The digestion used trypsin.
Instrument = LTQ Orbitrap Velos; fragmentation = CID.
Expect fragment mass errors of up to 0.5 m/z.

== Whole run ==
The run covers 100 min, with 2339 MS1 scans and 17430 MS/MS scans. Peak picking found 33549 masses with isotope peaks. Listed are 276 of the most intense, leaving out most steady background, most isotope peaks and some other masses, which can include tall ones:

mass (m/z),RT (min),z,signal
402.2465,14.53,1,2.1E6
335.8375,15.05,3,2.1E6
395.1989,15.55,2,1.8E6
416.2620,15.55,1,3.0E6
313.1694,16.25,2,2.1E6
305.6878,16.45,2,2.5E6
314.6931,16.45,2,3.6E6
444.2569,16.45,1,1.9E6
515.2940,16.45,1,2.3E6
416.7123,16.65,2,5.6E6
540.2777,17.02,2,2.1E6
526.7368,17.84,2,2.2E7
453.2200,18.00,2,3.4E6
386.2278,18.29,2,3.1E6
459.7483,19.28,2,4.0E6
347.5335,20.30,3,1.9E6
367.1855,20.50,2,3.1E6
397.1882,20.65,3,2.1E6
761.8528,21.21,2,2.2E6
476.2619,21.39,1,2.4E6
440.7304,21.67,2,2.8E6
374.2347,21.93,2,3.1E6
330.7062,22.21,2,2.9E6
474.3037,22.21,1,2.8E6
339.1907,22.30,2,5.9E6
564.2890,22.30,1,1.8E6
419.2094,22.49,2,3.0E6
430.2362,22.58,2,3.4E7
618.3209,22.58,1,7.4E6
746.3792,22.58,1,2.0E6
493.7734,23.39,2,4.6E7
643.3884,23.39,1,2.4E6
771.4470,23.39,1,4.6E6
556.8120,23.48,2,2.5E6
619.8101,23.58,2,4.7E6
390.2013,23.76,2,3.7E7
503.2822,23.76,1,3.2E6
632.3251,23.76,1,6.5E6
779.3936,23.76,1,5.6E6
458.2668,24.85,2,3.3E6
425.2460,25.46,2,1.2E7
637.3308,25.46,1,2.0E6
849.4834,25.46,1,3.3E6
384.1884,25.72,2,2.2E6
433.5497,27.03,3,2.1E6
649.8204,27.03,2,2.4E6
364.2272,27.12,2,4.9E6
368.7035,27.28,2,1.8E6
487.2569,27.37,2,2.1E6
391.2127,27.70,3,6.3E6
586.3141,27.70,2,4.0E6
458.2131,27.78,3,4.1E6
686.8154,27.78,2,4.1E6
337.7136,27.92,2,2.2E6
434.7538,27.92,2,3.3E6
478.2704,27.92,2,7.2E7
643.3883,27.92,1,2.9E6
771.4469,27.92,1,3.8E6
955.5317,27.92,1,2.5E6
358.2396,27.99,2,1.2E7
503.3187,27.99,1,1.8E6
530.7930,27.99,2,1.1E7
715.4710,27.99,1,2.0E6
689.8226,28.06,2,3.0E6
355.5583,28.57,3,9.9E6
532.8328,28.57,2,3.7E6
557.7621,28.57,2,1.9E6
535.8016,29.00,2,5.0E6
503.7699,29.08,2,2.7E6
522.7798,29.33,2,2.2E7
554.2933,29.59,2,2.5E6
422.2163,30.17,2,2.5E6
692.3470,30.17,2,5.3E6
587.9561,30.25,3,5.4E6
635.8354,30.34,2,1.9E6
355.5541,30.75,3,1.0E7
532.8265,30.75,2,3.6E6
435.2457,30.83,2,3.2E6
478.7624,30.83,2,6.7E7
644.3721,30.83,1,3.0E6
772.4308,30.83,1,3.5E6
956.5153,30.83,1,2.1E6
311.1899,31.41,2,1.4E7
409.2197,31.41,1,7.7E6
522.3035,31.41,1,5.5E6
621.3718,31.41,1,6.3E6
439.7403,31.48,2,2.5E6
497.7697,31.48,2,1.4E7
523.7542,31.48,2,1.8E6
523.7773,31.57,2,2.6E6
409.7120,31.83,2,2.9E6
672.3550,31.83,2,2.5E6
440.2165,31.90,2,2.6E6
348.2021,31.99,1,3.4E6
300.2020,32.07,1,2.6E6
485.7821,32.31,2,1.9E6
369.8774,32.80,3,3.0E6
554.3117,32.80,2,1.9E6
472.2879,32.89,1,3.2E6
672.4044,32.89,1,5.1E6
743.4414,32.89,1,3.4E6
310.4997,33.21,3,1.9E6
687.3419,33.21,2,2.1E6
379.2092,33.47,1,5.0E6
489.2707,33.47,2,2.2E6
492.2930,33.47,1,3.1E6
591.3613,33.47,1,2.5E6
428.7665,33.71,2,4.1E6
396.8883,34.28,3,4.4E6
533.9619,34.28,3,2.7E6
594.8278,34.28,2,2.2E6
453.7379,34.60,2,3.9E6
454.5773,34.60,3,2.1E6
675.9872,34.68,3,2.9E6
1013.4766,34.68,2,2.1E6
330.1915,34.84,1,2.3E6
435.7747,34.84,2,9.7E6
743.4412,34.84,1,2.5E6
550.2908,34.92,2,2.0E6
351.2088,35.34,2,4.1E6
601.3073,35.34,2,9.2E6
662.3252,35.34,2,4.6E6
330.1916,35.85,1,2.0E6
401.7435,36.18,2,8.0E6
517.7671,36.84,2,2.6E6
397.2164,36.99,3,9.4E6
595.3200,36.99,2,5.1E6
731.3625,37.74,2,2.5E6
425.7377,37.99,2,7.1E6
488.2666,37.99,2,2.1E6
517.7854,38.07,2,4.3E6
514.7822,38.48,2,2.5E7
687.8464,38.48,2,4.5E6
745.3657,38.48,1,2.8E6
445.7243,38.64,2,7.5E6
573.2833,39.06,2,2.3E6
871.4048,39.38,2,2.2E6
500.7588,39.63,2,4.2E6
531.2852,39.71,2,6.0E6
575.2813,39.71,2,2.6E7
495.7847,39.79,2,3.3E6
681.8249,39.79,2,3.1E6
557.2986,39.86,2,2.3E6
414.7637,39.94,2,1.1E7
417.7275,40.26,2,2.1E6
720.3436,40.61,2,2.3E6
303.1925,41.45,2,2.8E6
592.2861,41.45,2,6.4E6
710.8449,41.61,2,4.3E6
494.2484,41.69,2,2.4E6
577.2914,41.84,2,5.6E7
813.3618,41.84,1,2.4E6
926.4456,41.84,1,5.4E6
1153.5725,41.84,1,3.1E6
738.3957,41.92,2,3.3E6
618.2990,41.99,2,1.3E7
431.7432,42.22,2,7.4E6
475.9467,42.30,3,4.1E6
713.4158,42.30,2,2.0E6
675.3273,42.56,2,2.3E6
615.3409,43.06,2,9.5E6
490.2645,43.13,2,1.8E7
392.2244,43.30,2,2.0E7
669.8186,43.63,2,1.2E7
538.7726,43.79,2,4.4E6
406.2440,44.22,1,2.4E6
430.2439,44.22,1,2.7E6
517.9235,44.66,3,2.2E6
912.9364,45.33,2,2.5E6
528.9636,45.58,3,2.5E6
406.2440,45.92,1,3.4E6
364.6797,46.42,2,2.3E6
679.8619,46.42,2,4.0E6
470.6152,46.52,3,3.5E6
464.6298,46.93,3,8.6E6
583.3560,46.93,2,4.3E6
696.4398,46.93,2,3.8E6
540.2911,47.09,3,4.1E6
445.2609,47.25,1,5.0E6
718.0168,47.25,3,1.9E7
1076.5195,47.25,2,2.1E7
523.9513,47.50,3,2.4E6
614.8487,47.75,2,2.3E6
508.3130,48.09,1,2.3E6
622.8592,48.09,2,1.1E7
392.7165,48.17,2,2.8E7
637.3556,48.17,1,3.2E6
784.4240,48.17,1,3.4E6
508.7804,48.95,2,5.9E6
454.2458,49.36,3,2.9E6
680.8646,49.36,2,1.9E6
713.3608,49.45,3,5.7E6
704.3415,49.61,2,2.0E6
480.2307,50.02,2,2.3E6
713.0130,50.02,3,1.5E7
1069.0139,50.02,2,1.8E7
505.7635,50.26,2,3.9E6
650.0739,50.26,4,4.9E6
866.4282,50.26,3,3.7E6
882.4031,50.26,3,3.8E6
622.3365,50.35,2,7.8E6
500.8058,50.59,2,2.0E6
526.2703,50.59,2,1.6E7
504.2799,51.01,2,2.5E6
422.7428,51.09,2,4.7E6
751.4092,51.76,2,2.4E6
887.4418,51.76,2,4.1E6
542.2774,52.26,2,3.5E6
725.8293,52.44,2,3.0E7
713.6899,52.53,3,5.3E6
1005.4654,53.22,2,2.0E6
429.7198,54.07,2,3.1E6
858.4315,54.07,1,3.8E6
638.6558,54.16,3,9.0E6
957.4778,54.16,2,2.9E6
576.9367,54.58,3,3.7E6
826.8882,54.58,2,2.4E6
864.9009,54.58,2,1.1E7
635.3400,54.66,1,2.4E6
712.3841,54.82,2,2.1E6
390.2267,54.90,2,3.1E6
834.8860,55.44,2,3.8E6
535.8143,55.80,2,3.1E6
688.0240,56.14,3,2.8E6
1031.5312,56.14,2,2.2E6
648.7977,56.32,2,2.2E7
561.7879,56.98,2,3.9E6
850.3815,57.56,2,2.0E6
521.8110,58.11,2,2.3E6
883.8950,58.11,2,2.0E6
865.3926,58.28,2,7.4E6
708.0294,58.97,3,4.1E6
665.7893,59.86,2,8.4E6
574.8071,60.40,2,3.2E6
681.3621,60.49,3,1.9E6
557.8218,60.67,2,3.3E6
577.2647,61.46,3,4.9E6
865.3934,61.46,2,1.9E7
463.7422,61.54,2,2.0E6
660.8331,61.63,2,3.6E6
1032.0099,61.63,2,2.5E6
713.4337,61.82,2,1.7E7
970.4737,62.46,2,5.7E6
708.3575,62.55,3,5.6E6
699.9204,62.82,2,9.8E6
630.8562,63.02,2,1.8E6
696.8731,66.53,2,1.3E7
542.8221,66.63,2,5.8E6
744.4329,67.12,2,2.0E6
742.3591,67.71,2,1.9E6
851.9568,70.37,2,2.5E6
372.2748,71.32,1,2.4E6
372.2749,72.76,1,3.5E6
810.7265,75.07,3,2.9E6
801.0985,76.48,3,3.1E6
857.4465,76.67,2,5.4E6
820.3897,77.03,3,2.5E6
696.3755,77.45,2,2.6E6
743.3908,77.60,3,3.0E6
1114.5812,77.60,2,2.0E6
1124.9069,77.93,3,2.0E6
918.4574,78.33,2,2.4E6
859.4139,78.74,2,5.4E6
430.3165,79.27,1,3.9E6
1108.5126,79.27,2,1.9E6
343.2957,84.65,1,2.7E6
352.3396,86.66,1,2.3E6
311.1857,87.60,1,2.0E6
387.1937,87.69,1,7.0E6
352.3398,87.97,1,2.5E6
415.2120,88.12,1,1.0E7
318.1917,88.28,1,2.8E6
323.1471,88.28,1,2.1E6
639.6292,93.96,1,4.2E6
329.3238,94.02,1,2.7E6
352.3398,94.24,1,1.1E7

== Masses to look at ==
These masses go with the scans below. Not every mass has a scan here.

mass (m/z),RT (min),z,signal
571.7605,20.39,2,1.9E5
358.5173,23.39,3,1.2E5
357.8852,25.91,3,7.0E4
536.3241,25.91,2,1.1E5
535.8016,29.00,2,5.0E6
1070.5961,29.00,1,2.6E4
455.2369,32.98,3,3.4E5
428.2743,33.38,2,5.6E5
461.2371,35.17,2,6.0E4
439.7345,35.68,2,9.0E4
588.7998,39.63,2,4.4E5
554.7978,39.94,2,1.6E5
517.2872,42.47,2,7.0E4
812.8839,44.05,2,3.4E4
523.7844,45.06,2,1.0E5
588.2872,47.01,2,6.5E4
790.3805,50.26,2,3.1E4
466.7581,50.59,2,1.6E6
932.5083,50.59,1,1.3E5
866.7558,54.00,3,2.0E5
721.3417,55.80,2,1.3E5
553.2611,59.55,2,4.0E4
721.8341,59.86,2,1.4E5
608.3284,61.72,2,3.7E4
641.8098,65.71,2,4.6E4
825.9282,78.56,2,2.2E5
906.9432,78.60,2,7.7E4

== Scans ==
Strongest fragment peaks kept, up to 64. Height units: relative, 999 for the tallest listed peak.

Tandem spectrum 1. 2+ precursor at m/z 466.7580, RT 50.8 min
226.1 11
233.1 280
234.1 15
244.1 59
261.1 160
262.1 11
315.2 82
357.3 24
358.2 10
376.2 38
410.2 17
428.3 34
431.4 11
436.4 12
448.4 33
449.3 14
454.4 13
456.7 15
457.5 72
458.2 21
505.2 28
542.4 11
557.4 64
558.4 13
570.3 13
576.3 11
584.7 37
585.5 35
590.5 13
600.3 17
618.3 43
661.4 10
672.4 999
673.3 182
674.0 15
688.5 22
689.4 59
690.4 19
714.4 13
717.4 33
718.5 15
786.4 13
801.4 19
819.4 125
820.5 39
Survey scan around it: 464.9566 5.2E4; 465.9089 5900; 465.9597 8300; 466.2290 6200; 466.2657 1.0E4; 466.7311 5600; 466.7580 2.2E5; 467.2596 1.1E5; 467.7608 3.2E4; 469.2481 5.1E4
Candidate sequences: {"LFDEIPAK": "95%"}
Fragment ions: a(2) = 233.1; b(2)-NH3 = 244.1; b(2) = 261.1; y(3) = 315.2; b(3) = 376.2; y(4) = 428.3; b(4) = 505.2; y(5) = 557.4; y(5) 13C = 558.4; b(5) = 618.3; y(6) = 672.4; y(6) 13C = 673.3; y(7) = 819.4; y(7) 13C = 820.5

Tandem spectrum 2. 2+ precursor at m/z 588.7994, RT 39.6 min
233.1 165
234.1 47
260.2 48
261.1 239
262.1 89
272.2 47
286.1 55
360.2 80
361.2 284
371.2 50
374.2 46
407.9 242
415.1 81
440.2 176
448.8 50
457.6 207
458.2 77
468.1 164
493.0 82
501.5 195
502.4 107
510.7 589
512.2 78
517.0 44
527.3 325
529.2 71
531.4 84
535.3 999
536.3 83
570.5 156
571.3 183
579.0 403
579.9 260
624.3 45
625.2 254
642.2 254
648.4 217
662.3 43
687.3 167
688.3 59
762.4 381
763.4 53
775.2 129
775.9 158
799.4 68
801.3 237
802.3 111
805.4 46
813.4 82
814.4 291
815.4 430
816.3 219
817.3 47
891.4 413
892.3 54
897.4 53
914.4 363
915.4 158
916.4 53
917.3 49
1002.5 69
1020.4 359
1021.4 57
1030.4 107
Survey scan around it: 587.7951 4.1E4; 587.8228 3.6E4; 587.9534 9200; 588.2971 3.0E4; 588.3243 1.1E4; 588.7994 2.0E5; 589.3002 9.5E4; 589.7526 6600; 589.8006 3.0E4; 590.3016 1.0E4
Candidate sequences: {"IFLNGEDNPR via the M+2 peak": "99%"}
Fragment ions: a(2) = 233.1; b(2) = 261.1; y(2) = 272.2; b(3) = 374.2; b(5)-H2O = 527.3; y(9) 2+ = 531.4; parent-H2O 2+ = 579.0; y(6) = 687.3; y(6) 13C = 688.3; y(7) = 801.3; y(7) 13C = 802.3; y(8)-NH3 = 897.4; y(8) = 914.4; y(8) 13C = 915.4

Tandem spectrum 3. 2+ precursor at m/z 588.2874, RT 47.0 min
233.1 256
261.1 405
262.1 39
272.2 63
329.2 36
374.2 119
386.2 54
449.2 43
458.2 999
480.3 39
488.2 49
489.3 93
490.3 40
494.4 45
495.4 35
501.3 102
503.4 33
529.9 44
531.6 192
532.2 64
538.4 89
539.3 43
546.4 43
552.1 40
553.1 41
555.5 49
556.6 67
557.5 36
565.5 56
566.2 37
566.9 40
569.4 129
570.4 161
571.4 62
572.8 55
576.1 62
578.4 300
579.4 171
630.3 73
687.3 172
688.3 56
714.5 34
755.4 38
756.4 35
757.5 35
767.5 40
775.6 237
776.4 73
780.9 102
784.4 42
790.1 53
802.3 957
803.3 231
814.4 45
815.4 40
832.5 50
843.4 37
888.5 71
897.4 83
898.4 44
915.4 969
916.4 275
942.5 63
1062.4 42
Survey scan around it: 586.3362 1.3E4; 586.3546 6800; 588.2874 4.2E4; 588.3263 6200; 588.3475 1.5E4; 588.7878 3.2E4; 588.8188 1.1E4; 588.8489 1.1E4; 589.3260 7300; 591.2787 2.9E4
Candidate sequences: {"IFLN(+0.98)GEDNPR": "99%"}
Fragment ions: a(2) = 233.1; b(2) = 261.1; y(2) = 272.2; b(3) = 374.2; y(3) = 386.2; y(8) 2+ = 458.2; b(4) = 489.3; b(4) 13C = 490.3; y(4) = 501.3; y(5) = 630.3; y(6) = 687.3; y(6) 13C = 688.3; y(7)-H2O = 784.4; y(7) = 802.3; y(7) 13C = 803.3; y(8)-H2O = 897.4; y(8) = 915.4; y(8) 13C = 916.4; y(9) = 1062.4

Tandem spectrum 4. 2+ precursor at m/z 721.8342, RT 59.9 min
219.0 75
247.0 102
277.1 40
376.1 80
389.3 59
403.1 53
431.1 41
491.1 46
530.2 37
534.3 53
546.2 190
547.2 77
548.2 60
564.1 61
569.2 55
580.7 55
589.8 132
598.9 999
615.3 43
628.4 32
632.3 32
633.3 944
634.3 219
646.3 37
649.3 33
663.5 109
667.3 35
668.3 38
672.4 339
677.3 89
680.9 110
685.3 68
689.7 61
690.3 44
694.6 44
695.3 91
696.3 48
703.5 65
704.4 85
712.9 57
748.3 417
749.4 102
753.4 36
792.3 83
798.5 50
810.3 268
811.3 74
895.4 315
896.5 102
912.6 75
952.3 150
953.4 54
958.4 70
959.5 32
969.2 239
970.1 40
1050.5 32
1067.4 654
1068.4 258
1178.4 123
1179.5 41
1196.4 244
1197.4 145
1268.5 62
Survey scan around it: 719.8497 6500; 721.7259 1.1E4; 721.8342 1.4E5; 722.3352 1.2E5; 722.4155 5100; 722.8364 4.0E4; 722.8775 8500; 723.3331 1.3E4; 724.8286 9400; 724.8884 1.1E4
Candidate sequences: {"VFEN(+0.98)GFDPM(+15.99)TLR": "98%"}
Fragment ions: a(2) = 219.0; b(2) = 247.0; b(3) = 376.1; y(3) = 389.3; b(4) = 491.1; b(5)-H2O = 530.2; y(9) 2+ = 534.3; b(5) = 548.2; y(10)-H2O 2+ = 589.8; y(10) 2+ = 598.9; y(5)-H2O = 615.3; y(5) = 633.3; y(5) 13C = 634.3; y(11)-H2O 2+ = 663.5; a(6) = 667.3; y(11) 2+ = 672.4; b(6)-H2O = 677.3; b(6) = 695.3; b(6) 13C = 696.3; parent-H2O 2+ = 712.9; y(6) = 748.3; y(6) 13C = 749.4; b(7)-H2O = 792.3; b(7) = 810.3; b(7) 13C = 811.3; y(7) = 895.4; y(7) 13C = 896.5; y(8) = 952.3; y(8) 13C = 953.4; y(9)-NH3 = 1050.5; y(9) = 1067.4; y(9) 13C = 1068.4; y(10)-H2O = 1178.4; y(10) = 1196.4; y(10) 13C = 1197.4; b(11) = 1268.5

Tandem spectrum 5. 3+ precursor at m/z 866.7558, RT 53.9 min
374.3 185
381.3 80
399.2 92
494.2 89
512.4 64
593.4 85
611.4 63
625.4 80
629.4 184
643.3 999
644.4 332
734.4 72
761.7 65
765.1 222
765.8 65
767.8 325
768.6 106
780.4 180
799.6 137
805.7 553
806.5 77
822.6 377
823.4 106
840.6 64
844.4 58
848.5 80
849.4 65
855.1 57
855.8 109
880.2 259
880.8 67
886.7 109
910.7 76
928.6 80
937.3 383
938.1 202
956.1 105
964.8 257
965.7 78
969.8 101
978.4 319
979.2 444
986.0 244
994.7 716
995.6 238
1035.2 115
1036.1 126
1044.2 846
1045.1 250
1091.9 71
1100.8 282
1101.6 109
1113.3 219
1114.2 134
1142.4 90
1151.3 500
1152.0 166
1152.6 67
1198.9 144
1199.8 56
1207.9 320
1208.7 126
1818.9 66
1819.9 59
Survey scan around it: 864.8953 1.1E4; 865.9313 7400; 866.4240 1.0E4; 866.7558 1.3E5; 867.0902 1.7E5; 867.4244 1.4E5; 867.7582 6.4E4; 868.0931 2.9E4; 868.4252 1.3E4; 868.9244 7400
Candidate sequences: {"AILTLVNN(+0.98)DDRDSYNLHPGDAQR": "65%", "AILTLVN(+0.98)NDDRDSYNLHPGDAQR": "25%"}
The peaks do not settle the modification site.
Fragment ions, taking the likeliest candidate: y(3) = 374.3; b(4)-H2O = 381.3; b(4) = 399.2; b(5)-H2O = 494.2; b(5) = 512.4; b(6)-H2O = 593.4; b(6) = 611.4; y(11) 2+ = 629.4; y(6) = 643.3; y(6) 13C = 644.4; y(19) 3+ = 734.4; y(13) 2+ = 765.1; y(20) 3+ = 767.8; y(7) = 780.4; y(21) 3+ = 805.7; y(14) 2+ = 822.6; b(8) = 840.6; b(15)-H2O 2+ = 844.4; y(15) 2+ = 880.2; y(16)-H2O 2+ = 928.6; y(16) 2+ = 937.3; b(17)-H2O 2+ = 969.8; b(17) 2+ = 978.4; y(17) 2+ = 994.7; y(18)-H2O 2+ = 1035.2; y(18) 2+ = 1044.2; y(19) 2+ = 1100.8; b(20) 2+ = 1113.3; y(20) 2+ = 1151.3; y(10)-H2O = 1152.6; y(21) 2+ = 1207.9; b(16) = 1818.9; b(16) 13C = 1819.9

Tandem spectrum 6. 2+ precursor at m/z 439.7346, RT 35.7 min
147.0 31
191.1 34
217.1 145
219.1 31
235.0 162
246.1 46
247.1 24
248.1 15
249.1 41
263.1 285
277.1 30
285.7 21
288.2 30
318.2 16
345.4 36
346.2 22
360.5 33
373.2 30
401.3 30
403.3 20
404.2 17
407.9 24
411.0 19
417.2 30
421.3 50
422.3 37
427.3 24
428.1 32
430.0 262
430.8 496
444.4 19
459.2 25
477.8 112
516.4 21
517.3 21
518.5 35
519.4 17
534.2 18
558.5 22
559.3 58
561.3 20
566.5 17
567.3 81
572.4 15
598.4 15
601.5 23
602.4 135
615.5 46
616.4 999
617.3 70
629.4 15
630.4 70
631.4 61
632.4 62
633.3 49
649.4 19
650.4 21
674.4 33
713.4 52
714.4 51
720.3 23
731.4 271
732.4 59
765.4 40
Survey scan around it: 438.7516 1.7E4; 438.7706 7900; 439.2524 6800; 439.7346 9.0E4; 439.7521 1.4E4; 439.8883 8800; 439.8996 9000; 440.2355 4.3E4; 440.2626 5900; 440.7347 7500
Candidate sequences: {"FDGDVVVK": "99%"}
Fragment ions: y(1) = 147.0; a(2) = 235.0; b(2) = 263.1; y(3) = 345.4; b(4)-H2O = 417.2; y(4)-NH3 = 427.3; parent-H2O 2+ = 430.8; b(5) = 534.2; y(5) = 559.3; y(6) = 616.4; y(6) 13C = 617.3; b(6) = 633.3; y(7)-H2O = 713.4; y(7) = 731.4; b(7) = 732.4

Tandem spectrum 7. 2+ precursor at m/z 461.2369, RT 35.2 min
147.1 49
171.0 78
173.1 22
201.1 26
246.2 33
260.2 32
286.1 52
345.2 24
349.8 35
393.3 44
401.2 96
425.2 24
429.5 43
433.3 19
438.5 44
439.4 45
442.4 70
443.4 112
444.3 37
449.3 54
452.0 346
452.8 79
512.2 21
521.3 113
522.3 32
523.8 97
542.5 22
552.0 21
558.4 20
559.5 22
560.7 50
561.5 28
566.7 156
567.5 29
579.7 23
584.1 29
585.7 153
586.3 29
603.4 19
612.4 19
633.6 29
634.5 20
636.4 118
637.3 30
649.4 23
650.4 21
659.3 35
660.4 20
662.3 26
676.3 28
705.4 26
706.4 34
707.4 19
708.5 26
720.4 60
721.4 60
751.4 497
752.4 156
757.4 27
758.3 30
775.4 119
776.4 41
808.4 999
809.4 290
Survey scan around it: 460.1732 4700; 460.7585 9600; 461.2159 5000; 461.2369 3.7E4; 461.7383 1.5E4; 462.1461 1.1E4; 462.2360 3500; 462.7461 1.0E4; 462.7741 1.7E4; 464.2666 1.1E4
Candidate sequences: {"IGDDQFVK": "99%"}
Fragment ions: y(1) = 147.1; b(2) = 171.0; y(2) = 246.2; b(3) = 286.1; y(3) = 393.3; b(4) = 401.2; parent-H2O 2+ = 452.0; b(5)-NH3 = 512.2; y(4) = 521.3; y(4) 13C = 522.3; y(5) = 636.4; y(5) 13C = 637.3; b(6)-NH3 = 659.3; b(6) = 676.3; y(6) = 751.4; y(6) 13C = 752.4; b(7)-H2O = 757.4; b(7)-NH3 = 758.3; b(7) = 775.4; b(7) 13C = 776.4; y(7) = 808.4; y(7) 13C = 809.4

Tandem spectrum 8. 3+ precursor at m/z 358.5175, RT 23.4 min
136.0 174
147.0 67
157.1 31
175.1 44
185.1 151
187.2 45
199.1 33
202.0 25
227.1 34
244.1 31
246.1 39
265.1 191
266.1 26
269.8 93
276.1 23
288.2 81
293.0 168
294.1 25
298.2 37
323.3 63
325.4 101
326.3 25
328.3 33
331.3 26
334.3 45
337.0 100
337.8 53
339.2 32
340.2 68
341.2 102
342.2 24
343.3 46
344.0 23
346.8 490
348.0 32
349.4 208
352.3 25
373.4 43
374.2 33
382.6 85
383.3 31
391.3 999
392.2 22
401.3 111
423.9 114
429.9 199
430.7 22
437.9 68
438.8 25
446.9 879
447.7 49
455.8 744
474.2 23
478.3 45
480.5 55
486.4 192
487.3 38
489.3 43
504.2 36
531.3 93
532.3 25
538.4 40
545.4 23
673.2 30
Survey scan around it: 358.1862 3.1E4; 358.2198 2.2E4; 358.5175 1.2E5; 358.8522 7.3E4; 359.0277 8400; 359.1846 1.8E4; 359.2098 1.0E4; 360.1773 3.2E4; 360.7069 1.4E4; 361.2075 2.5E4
Candidate sequences: {"YENEHIIR": "99%"}
Fragment ions: imm. Y = 136.0; y(1) = 175.1; a(2) = 265.1; y(4) 2+ = 269.8; y(2) = 288.2; b(2) = 293.0; b(5) 2+ = 337.0; y(6) 2+ = 391.3; y(3) = 401.3; y(7)-H2O 2+ = 446.9; y(7) 2+ = 455.8; y(4) = 538.4; b(5) = 673.2

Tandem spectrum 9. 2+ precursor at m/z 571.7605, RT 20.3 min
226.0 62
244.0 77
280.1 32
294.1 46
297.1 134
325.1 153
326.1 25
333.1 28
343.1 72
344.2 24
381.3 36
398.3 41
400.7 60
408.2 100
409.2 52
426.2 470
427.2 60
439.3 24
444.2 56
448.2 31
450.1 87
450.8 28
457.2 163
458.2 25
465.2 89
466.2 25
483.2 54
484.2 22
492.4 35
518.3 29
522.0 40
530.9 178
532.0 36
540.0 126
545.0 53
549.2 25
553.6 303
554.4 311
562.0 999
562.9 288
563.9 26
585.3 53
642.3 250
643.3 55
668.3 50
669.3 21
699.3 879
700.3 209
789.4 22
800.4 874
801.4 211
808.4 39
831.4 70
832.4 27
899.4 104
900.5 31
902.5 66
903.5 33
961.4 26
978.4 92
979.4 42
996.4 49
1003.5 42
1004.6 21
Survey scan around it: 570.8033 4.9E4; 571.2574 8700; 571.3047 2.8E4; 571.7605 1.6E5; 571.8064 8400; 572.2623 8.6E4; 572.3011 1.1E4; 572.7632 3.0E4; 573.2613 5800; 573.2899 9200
Candidate sequences: {"ENVTGGQYM(+15.99)K": "99%"}
Fragment ions: b(2)-H2O = 226.0; b(2) = 244.0; y(2) = 294.1; b(3)-H2O = 325.1; b(3) = 343.1; y(7) 2+ = 400.7; b(4)-H2O = 426.2; y(3)-H2O = 439.3; b(4) = 444.2; y(8) 2+ = 450.1; y(3) = 457.2; y(3) 13C = 458.2; b(5)-H2O = 483.2; y(4) = 585.3; y(5) = 642.3; y(5) 13C = 643.3; b(7)-H2O = 668.3; y(6) = 699.3; y(6) 13C = 700.3; y(7) = 800.4; y(7) 13C = 801.4; b(8)-H2O = 831.4; y(8) = 899.4; y(8) 13C = 900.5; b(9)-H2O = 978.4

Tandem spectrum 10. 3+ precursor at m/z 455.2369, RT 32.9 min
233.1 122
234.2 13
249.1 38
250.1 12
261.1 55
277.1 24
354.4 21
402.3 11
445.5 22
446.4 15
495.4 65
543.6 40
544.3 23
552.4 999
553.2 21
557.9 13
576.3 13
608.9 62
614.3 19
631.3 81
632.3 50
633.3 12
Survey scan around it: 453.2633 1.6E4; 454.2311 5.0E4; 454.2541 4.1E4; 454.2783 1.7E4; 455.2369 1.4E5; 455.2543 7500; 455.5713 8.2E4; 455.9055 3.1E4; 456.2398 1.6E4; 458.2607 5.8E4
Candidate sequences: {"RKGMSEDVSINK": "65%", "MTAAATADSVNIAK": "5%"}
The fragments do not clearly separate these candidates.
Fragment ions, taking the likeliest candidate: y(2) = 261.1; b(10) 2+ = 552.4

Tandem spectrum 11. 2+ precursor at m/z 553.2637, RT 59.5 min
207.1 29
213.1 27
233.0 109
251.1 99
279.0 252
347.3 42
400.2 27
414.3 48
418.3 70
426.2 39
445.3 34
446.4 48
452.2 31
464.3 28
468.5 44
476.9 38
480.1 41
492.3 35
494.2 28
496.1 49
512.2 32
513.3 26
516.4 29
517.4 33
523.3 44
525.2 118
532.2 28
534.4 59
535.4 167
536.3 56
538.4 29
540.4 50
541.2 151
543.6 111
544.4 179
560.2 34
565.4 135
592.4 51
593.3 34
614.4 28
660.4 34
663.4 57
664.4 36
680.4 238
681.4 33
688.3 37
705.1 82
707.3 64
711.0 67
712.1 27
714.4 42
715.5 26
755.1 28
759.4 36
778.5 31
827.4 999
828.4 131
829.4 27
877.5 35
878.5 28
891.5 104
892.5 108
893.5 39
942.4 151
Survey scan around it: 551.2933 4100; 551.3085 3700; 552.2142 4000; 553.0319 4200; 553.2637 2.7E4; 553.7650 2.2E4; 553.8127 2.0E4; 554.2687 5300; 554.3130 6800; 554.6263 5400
Candidate sequences: {"YDFDFATVK": "99%"}
Fragment ions: a(2) = 251.1; b(2) = 279.0; y(3) = 347.3; y(4)-H2O = 400.2; y(4) = 418.3; b(3) = 426.2; b(4) = 541.2; parent-H2O 2+ = 544.4; y(5) = 565.4; y(6)-NH3 = 663.4; y(6) = 680.4; y(6) 13C = 681.4; b(5) = 688.3; b(6) = 759.4; y(7) = 827.4; y(7) 13C = 828.4; y(8) = 942.4

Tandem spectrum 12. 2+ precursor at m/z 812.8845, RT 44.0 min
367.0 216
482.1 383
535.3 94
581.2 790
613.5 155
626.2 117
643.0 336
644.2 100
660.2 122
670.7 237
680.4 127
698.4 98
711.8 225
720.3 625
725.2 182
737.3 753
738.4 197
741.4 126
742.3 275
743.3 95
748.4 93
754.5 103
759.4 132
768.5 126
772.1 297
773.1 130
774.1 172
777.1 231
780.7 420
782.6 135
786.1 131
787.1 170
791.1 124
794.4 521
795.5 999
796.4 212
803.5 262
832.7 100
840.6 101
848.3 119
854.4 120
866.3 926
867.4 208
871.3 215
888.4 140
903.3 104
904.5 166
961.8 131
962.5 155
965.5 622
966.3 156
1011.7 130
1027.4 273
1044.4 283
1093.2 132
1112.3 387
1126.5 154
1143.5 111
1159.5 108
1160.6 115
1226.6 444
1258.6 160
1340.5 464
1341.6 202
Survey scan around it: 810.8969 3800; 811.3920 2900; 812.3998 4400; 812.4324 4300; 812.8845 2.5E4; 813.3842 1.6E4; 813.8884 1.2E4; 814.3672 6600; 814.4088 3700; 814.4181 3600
Candidate sequences: {"ANVNNM(+15.99)VEGVVDGYK": "99%"}
Fragment ions: y(3) = 367.0; y(4) = 482.1; y(5) = 581.2; b(6) = 660.2; y(6) = 680.4; y(13) 2+ = 720.3; y(7) = 737.3; y(7) 13C = 738.4; b(7)-NH3 = 742.3; b(7)-NH3 13C = 743.3; b(7) = 759.4; y(8)-H2O = 848.3; y(8) = 866.3; y(8) 13C = 867.4; b(8)-NH3 = 871.3; b(8) = 888.4; y(9) = 965.5; y(9) 13C = 966.3; b(10)-NH3 = 1027.4; b(10) = 1044.4; y(10) = 1112.3; b(11)-NH3 = 1126.5; b(11) = 1143.5; y(11) = 1226.6; b(12) = 1258.6; y(12) = 1340.5; y(12) 13C = 1341.6

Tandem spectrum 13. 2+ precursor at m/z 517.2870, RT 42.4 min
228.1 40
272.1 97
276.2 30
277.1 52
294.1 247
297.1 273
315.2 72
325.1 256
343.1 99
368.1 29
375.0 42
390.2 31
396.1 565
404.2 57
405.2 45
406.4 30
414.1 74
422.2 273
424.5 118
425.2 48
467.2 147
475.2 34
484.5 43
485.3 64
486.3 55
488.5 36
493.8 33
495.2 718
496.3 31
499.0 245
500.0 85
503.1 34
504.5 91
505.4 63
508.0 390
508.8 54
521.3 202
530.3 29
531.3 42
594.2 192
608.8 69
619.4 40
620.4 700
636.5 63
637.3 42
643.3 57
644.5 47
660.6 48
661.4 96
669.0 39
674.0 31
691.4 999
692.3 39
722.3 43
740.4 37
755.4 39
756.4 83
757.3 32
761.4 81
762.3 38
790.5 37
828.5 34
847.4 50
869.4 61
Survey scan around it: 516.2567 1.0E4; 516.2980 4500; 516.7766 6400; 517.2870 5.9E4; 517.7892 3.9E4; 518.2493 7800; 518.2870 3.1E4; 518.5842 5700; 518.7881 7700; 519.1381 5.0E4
Candidate sequences: {"EGGVAVVQFK": "99%"}
Fragment ions: y(2)-H2O = 276.2; y(2)-NH3 = 277.1; y(2) = 294.1; a(4) = 315.2; b(4)-H2O = 325.1; b(4) = 343.1; y(7) 2+ or b(5)-H2O = 396.1; y(3)-H2O = 404.2; b(5) = 414.1; y(3) = 422.2; y(8) 2+ = 424.5; a(6) = 485.3; b(6)-H2O = 495.2; b(6)-H2O 13C = 496.3; parent-H2O 2+ = 508.0; y(4) = 521.3; b(7)-H2O = 594.2; y(5) = 620.4; y(6) = 691.4; y(6) 13C = 692.3; b(8)-H2O = 722.3; b(8) = 740.4; y(7) = 790.5; y(8) = 847.4; b(9)-H2O = 869.4

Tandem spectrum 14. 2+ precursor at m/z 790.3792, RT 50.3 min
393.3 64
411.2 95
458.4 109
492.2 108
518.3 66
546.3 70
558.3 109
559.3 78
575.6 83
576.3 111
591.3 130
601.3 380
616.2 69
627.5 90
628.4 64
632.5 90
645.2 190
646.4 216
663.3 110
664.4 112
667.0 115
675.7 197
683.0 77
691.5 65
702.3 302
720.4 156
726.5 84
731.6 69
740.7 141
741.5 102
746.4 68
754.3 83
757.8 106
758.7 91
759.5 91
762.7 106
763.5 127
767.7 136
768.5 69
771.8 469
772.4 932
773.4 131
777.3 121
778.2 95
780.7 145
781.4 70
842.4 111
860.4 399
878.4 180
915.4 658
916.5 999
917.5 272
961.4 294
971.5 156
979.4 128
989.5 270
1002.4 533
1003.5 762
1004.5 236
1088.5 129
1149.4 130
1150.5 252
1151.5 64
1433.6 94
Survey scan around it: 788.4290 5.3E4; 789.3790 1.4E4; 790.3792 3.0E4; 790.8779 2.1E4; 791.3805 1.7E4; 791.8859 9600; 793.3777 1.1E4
Candidate sequences: {"DAYAAVEGTTPEDLK": "99%"}
Fragment ions: b(5) = 492.2; b(6) = 591.3; y(5) = 601.3; y(6) = 702.3; b(7) = 720.4; b(8) = 777.3; parent-H2O 2+ = 781.4; y(8)-H2O = 842.4; y(8) = 860.4; b(9) = 878.4; b(10)-H2O = 961.4; y(9)-H2O = 971.5; b(10) = 979.4; y(9) = 989.5; y(10) = 1088.5; b(14) = 1433.6

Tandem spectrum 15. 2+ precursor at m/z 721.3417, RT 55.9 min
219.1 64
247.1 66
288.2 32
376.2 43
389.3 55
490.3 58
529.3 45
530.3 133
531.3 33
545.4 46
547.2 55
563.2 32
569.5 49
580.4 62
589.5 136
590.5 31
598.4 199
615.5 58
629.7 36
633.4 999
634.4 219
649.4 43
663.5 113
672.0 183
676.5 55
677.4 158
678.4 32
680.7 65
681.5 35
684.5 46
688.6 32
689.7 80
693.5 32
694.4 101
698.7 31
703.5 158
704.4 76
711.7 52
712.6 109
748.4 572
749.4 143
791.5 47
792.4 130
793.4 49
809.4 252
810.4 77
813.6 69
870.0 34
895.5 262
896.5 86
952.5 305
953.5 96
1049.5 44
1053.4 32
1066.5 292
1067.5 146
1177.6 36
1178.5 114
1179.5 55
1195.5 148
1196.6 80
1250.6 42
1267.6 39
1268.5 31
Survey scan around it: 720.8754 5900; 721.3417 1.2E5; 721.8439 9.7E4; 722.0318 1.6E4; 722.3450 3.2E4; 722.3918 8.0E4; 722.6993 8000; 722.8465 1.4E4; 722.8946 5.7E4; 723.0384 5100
Compared with scan 4, this peptide measures about 0.99 Da lighter. Recurring here: that scan's b(3), y(3), y(5), y(6), y(7), y(8), y(10) 2+ and y(11) 2+.
Candidate sequences: {"VFENGFDPM(+15.99)TLR": "99%"}
Fragment ions: a(2) = 219.1; b(2) = 247.1; y(2) = 288.2; b(3) = 376.2; y(3) = 389.3; b(4) = 490.3; b(5)-H2O = 529.3; b(5)-NH3 = 530.3; b(5)-NH3 13C = 531.3; b(5) = 547.2; y(10)-H2O 2+ = 589.5; y(10) 2+ = 598.4; y(5) = 633.4; y(5) 13C = 634.4; y(11) 2+ = 672.0; b(6)-H2O = 676.5; b(6)-NH3 = 677.4; b(6)-NH3 13C = 678.4; b(6) = 694.4; parent-H2O 2+ = 712.6; y(6) = 748.4; y(6) 13C = 749.4; b(7)-H2O = 791.5; b(7)-NH3 = 792.4; b(7)-NH3 13C = 793.4; b(7) = 809.4; b(7) 13C = 810.4; y(7) = 895.5; y(7) 13C = 896.5; y(8) = 952.5; y(8) 13C = 953.5; y(9)-NH3 = 1049.5; b(9) = 1053.4; y(9) = 1066.5; y(9) 13C = 1067.5; y(10)-H2O = 1177.6; y(10)-NH3 = 1178.5; y(10)-NH3 13C = 1179.5; y(10) = 1195.5; y(10) 13C = 1196.6; b(11)-NH3 = 1250.6; b(11) = 1267.6; b(11) 13C = 1268.5

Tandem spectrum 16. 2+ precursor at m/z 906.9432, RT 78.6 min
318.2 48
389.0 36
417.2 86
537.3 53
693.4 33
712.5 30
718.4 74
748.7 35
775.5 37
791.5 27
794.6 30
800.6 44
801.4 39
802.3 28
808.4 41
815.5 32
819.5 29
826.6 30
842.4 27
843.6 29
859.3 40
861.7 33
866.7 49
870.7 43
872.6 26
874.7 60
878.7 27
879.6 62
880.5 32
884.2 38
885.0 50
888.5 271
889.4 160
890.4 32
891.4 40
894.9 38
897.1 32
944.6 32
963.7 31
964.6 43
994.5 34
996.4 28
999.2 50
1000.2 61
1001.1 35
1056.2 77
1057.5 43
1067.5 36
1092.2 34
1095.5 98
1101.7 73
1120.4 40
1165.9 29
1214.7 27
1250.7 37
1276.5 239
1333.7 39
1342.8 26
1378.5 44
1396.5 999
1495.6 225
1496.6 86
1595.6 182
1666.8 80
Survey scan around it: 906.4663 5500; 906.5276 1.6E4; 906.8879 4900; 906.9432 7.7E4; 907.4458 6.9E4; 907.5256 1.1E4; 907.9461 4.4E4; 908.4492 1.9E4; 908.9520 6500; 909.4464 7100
Candidate sequences: {"AFVVPGFTDADGVGYVAQ": "99%"}
Fragment ions: b(3) = 318.2; b(4) = 417.2; y(5) = 537.3; y(7) = 693.4; b(7) = 718.4; y(8) = 808.4; b(8) = 819.5; y(9) = 879.6; y(9) 13C = 880.5; y(10) = 994.5; y(11) = 1095.5; b(11) = 1120.4; b(13) = 1276.5; b(14) = 1333.7; y(14)-H2O = 1378.5; y(14) = 1396.5; y(15) = 1495.6; b(16) = 1595.6; b(17) = 1666.8

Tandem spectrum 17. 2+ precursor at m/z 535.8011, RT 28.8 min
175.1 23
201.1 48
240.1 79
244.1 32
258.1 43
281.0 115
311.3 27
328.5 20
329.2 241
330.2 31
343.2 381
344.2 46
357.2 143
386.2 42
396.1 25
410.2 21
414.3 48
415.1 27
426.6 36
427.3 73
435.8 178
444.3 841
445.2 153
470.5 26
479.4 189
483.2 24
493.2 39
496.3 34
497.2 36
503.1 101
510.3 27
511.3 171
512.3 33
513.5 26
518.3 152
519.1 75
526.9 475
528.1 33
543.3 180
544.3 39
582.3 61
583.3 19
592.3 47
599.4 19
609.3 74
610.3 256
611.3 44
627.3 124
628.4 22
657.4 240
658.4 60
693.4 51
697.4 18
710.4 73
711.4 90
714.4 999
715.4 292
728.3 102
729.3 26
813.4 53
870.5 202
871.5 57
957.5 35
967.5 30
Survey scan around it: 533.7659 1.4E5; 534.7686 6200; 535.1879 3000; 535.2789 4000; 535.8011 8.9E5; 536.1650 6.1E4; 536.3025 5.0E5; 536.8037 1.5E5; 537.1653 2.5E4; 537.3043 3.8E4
Candidate sequences: {"LSGVGNVTPAR": "99%"}
Fragment ions: y(1) = 175.1; b(2) = 201.1; b(3)-H2O = 240.1; b(3) = 258.1; a(4) or y(6) 2+ = 329.2; y(3) = 343.2; b(4) = 357.2; a(5) = 386.2; b(5) = 414.3; y(9) 2+ = 435.8; y(4) = 444.3; y(4) 13C = 445.2; y(10) 2+ = 479.4; b(6)-H2O = 510.3; b(6)-NH3 = 511.3; b(6)-NH3 13C = 512.3; parent-H2O 2+ = 526.9; y(5) = 543.3; y(5) 13C = 544.3; b(7)-H2O = 609.3; b(7)-NH3 = 610.3; b(7)-NH3 13C = 611.3; b(7) = 627.3; b(7) 13C = 628.4; y(6) = 657.4; y(6) 13C = 658.4; y(7)-NH3 = 697.4; b(8)-H2O = 710.4; b(8)-NH3 = 711.4; y(7) = 714.4; y(7) 13C = 715.4; b(8) = 728.3; b(8) 13C = 729.3; y(8) = 813.4; y(9) = 870.5; y(9) 13C = 871.5; y(10) = 957.5

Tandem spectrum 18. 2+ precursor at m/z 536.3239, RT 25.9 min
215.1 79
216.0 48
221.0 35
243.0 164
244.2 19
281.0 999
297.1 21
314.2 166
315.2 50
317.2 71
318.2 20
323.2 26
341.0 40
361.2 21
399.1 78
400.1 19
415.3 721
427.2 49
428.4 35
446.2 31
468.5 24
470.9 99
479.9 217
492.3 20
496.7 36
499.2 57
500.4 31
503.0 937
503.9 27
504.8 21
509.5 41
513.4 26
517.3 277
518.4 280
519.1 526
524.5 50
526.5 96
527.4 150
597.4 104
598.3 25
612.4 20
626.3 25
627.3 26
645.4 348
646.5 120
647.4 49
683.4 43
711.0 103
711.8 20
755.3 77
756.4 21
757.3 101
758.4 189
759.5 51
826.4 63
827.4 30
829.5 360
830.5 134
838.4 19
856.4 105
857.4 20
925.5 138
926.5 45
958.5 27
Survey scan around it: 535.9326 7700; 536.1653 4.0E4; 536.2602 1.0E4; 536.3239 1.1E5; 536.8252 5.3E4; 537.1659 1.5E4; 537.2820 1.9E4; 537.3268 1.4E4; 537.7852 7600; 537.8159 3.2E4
Candidate sequences: {"LEAIKAEAVK": "99%"}
Fragment ions: a(2) = 215.1; b(2) = 243.0; b(3) = 314.2; y(3) = 317.2; y(6) 2+ = 323.2; a(4) = 399.1; y(8) 2+ = 415.3; b(4) = 427.2; y(4) = 446.2; y(9)-H2O 2+ = 470.9; y(9) 2+ = 479.9; y(5)-H2O = 499.2; y(5) = 517.3; parent-H2O 2+ = 527.4; b(6) = 626.3; y(6)-H2O = 627.3; y(6) = 645.4; y(6) 13C = 646.5; b(7) = 755.3; b(7) 13C = 756.4; y(7) = 758.4; y(7) 13C = 759.5; b(8) = 826.4; b(8) 13C = 827.4; y(8) = 829.5; y(8) 13C = 830.5; b(9) = 925.5; b(9) 13C = 926.5; y(9) = 958.5

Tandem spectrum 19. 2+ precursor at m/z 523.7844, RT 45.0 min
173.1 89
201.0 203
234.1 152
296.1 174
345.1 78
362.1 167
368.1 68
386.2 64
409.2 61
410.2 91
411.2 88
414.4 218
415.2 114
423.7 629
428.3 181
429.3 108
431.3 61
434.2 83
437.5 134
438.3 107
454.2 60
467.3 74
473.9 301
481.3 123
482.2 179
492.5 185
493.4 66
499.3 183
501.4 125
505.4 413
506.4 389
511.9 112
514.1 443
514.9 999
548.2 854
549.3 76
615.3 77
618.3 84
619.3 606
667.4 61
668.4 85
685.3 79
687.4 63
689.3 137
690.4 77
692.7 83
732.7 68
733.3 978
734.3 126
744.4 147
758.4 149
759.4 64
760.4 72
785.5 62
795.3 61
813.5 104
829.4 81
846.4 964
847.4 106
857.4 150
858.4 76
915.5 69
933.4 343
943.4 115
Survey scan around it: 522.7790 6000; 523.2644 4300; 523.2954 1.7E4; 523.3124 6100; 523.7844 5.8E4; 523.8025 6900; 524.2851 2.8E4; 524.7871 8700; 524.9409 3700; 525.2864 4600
Candidate sequences: {"LSLNAWQSK": "99%"}
Fragment ions: a(2) = 173.1; b(2) = 201.0; y(2) = 234.1; b(3)-H2O = 296.1; y(3)-NH3 = 345.1; y(3) = 362.1; b(4)-H2O = 410.2; y(7) 2+ = 423.7; b(4) = 428.3; y(8) 2+ = 467.3; b(5)-H2O = 481.3; b(5)-NH3 = 482.2; b(5) = 499.3; parent-H2O 2+ = 514.9; y(4) = 548.2; y(4) 13C = 549.3; y(5) = 619.3; b(6)-H2O = 667.4; b(6)-NH3 = 668.4; b(6) = 685.3; y(6) = 733.3; y(6) 13C = 734.3; a(7) = 785.5; b(7)-H2O = 795.3; b(7) = 813.5; y(7)-NH3 = 829.4; y(7) = 846.4; y(7) 13C = 847.4; y(8)-H2O = 915.5; y(8) = 933.4

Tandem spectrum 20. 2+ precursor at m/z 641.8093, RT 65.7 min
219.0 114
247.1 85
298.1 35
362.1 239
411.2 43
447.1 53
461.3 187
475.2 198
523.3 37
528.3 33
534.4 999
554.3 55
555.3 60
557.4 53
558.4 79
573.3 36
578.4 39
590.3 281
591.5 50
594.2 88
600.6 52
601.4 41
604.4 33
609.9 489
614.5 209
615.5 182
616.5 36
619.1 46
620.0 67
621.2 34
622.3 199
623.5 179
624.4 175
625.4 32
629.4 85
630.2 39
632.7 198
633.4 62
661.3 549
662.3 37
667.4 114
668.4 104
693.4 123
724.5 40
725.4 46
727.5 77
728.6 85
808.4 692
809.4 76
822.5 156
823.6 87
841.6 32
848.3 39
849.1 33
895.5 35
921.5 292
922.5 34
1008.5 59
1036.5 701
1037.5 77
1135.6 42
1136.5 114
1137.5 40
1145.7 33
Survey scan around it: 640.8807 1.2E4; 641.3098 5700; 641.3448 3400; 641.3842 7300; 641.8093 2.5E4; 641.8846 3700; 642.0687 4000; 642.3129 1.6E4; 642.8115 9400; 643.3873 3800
Candidate sequences: {"M(+15.99)VDLFAEWQK": "99%"}
Fragment ions: a(2) = 219.0; b(2) = 247.1; b(3) = 362.1; y(3) = 461.3; b(4) = 475.2; y(4)-NH3 = 573.3; y(4) = 590.3; b(5)-H2O = 604.4; b(5) = 622.3; parent-H2O 2+ = 632.7; y(5) = 661.3; y(5) 13C = 662.3; b(6) = 693.4; y(6) = 808.4; y(6) 13C = 809.4; b(7) = 822.5; b(7) 13C = 823.6; y(7) = 921.5; y(7) 13C = 922.5; b(8) = 1008.5; y(8) = 1036.5; y(8) 13C = 1037.5; y(9) = 1135.6; b(9) = 1136.5; b(9) 13C = 1137.5

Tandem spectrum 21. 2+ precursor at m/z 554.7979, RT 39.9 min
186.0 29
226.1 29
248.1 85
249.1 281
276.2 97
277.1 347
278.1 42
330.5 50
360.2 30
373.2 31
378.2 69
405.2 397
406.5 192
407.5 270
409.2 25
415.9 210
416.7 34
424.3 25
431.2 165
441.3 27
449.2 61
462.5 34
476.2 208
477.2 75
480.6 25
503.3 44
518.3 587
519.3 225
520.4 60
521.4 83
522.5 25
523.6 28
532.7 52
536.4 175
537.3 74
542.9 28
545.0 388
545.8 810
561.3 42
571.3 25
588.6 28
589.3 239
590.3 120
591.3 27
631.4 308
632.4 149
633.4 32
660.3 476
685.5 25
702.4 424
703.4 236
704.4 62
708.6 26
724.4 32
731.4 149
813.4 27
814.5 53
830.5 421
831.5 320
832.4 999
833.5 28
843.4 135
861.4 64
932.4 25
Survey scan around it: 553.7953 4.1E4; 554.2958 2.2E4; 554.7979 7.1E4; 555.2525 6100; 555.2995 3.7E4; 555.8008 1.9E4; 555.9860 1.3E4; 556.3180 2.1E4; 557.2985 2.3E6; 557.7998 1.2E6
Candidate sequences: {"FEQAIIETR via the M+2 peak": "98%"}
Fragment ions: a(2) = 249.1; y(2) = 276.2; b(2) = 277.1; y(3) or b(3) = 405.2; y(7) 2+ = 415.9; b(4) = 476.2; b(4) 13C = 477.2; y(4) = 518.3; y(4) 13C = 519.3; parent-H2O 2+ = 545.0; a(5) = 561.3; b(5)-H2O = 571.3; b(5) = 589.3; b(5) 13C = 590.3; y(5) = 631.4; y(5) 13C = 632.4; y(6) = 702.4; y(6) 13C = 703.4; y(7) = 830.5; b(8) = 932.4

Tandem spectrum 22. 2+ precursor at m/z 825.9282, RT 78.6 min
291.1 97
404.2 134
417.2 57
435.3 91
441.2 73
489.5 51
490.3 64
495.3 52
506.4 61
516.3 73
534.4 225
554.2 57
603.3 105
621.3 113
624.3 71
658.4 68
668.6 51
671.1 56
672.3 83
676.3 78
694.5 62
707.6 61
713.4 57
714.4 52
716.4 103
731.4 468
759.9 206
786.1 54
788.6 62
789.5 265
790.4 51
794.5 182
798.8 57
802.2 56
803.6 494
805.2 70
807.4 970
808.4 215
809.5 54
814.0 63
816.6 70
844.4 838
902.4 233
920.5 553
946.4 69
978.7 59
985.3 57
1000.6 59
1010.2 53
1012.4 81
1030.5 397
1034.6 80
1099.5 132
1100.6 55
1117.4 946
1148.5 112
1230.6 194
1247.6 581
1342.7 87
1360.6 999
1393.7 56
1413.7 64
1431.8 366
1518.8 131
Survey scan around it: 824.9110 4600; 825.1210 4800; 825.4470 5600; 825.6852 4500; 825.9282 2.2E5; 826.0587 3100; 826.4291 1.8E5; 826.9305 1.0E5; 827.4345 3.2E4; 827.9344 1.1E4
Candidate sequences: {"VSAYISWINNVIASN": "99%"}
Fragment ions: y(3) = 291.1; y(4) = 404.2; a(5) = 506.4; b(5)-H2O = 516.3; b(5) = 534.4; b(6)-H2O = 603.3; b(6) = 621.3; y(7)-H2O = 713.4; y(7) = 731.4; b(7)-H2O = 789.5; b(7) = 807.4; b(7) 13C = 808.4; y(8) = 844.4; b(8)-H2O = 902.4; b(8) = 920.5; y(9)-H2O = 1012.4; y(9) = 1030.5; b(9) = 1034.6; y(10)-H2O = 1099.5; y(10) = 1117.4; b(10) = 1148.5; y(11) = 1230.6; b(11) = 1247.6; b(12)-H2O = 1342.7; b(12) = 1360.6; y(12) = 1393.7; b(13)-H2O = 1413.7; b(13) = 1431.8; b(14) = 1518.8

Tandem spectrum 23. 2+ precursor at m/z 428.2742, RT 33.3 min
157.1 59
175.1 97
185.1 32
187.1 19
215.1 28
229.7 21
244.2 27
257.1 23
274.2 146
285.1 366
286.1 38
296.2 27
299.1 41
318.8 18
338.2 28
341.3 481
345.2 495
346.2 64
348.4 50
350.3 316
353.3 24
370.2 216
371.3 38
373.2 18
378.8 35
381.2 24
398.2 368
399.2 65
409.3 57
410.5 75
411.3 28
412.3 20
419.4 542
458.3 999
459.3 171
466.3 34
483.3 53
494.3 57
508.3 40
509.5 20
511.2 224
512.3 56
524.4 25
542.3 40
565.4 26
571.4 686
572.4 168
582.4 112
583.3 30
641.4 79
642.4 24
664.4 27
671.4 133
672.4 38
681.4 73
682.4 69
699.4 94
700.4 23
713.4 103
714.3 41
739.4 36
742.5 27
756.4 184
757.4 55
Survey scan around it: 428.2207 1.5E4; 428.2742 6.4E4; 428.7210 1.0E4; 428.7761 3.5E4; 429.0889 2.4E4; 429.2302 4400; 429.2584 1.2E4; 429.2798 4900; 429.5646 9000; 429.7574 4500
Candidate sequences: {"VGQIIAVR": "98%"}
Fragment ions: y(1) = 175.1; y(2) = 274.2; b(3) = 285.1; y(3) = 345.2; y(6) 2+ = 350.3; b(4)-NH3 = 381.2; b(4) = 398.2; b(4) 13C = 399.2; parent-H2O 2+ = 419.4; y(4) = 458.3; y(4) 13C = 459.3; a(5) = 483.3; b(5)-NH3 = 494.3; b(5) = 511.2; b(5) 13C = 512.3; b(6)-NH3 = 565.4; y(5) = 571.4; y(5) 13C = 572.4; b(6) = 582.4; b(6) 13C = 583.3; b(7)-NH3 = 664.4; b(7) = 681.4; y(6) = 699.4; y(6) 13C = 700.4; y(7)-NH3 = 739.4; y(7) = 756.4; y(7) 13C = 757.4

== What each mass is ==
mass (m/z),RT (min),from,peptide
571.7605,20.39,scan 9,ENVTGGQYM(+15.99)K
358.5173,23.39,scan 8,YENEHIIR
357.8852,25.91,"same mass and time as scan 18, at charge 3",LEAIKAEAVK
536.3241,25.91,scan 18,LEAIKAEAVK
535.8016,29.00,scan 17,LSGVGNVTPAR
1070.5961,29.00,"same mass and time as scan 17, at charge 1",LSGVGNVTPAR
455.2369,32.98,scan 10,RKGMSEDVSINK (uncertain)
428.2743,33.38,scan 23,VGQIIAVR
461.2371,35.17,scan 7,IGDDQFVK
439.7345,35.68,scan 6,FDGDVVVK
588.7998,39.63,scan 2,IFLNGEDNPR via the M+2 peak
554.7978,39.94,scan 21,FEQAIIETR via the M+2 peak
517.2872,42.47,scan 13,EGGVAVVQFK
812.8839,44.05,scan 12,ANVNNM(+15.99)VEGVVDGYK
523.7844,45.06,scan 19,LSLNAWQSK
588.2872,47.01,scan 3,IFLN(+0.98)GEDNPR
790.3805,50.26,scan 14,DAYAAVEGTTPEDLK
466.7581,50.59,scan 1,LFDEIPAK
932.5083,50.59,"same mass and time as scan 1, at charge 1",LFDEIPAK
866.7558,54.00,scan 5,AILTLVNN(+0.98)DDRDSYNLHPGDAQR (site uncertain)
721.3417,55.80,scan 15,VFENGFDPM(+15.99)TLR
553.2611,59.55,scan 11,YDFDFATVK
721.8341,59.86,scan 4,VFEN(+0.98)GFDPM(+15.99)TLR
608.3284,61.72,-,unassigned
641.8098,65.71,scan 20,M(+15.99)VDLFAEWQK
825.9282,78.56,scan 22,VSAYISWINNVIASN
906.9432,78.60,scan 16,AFVVPGFTDADGVGYVAQ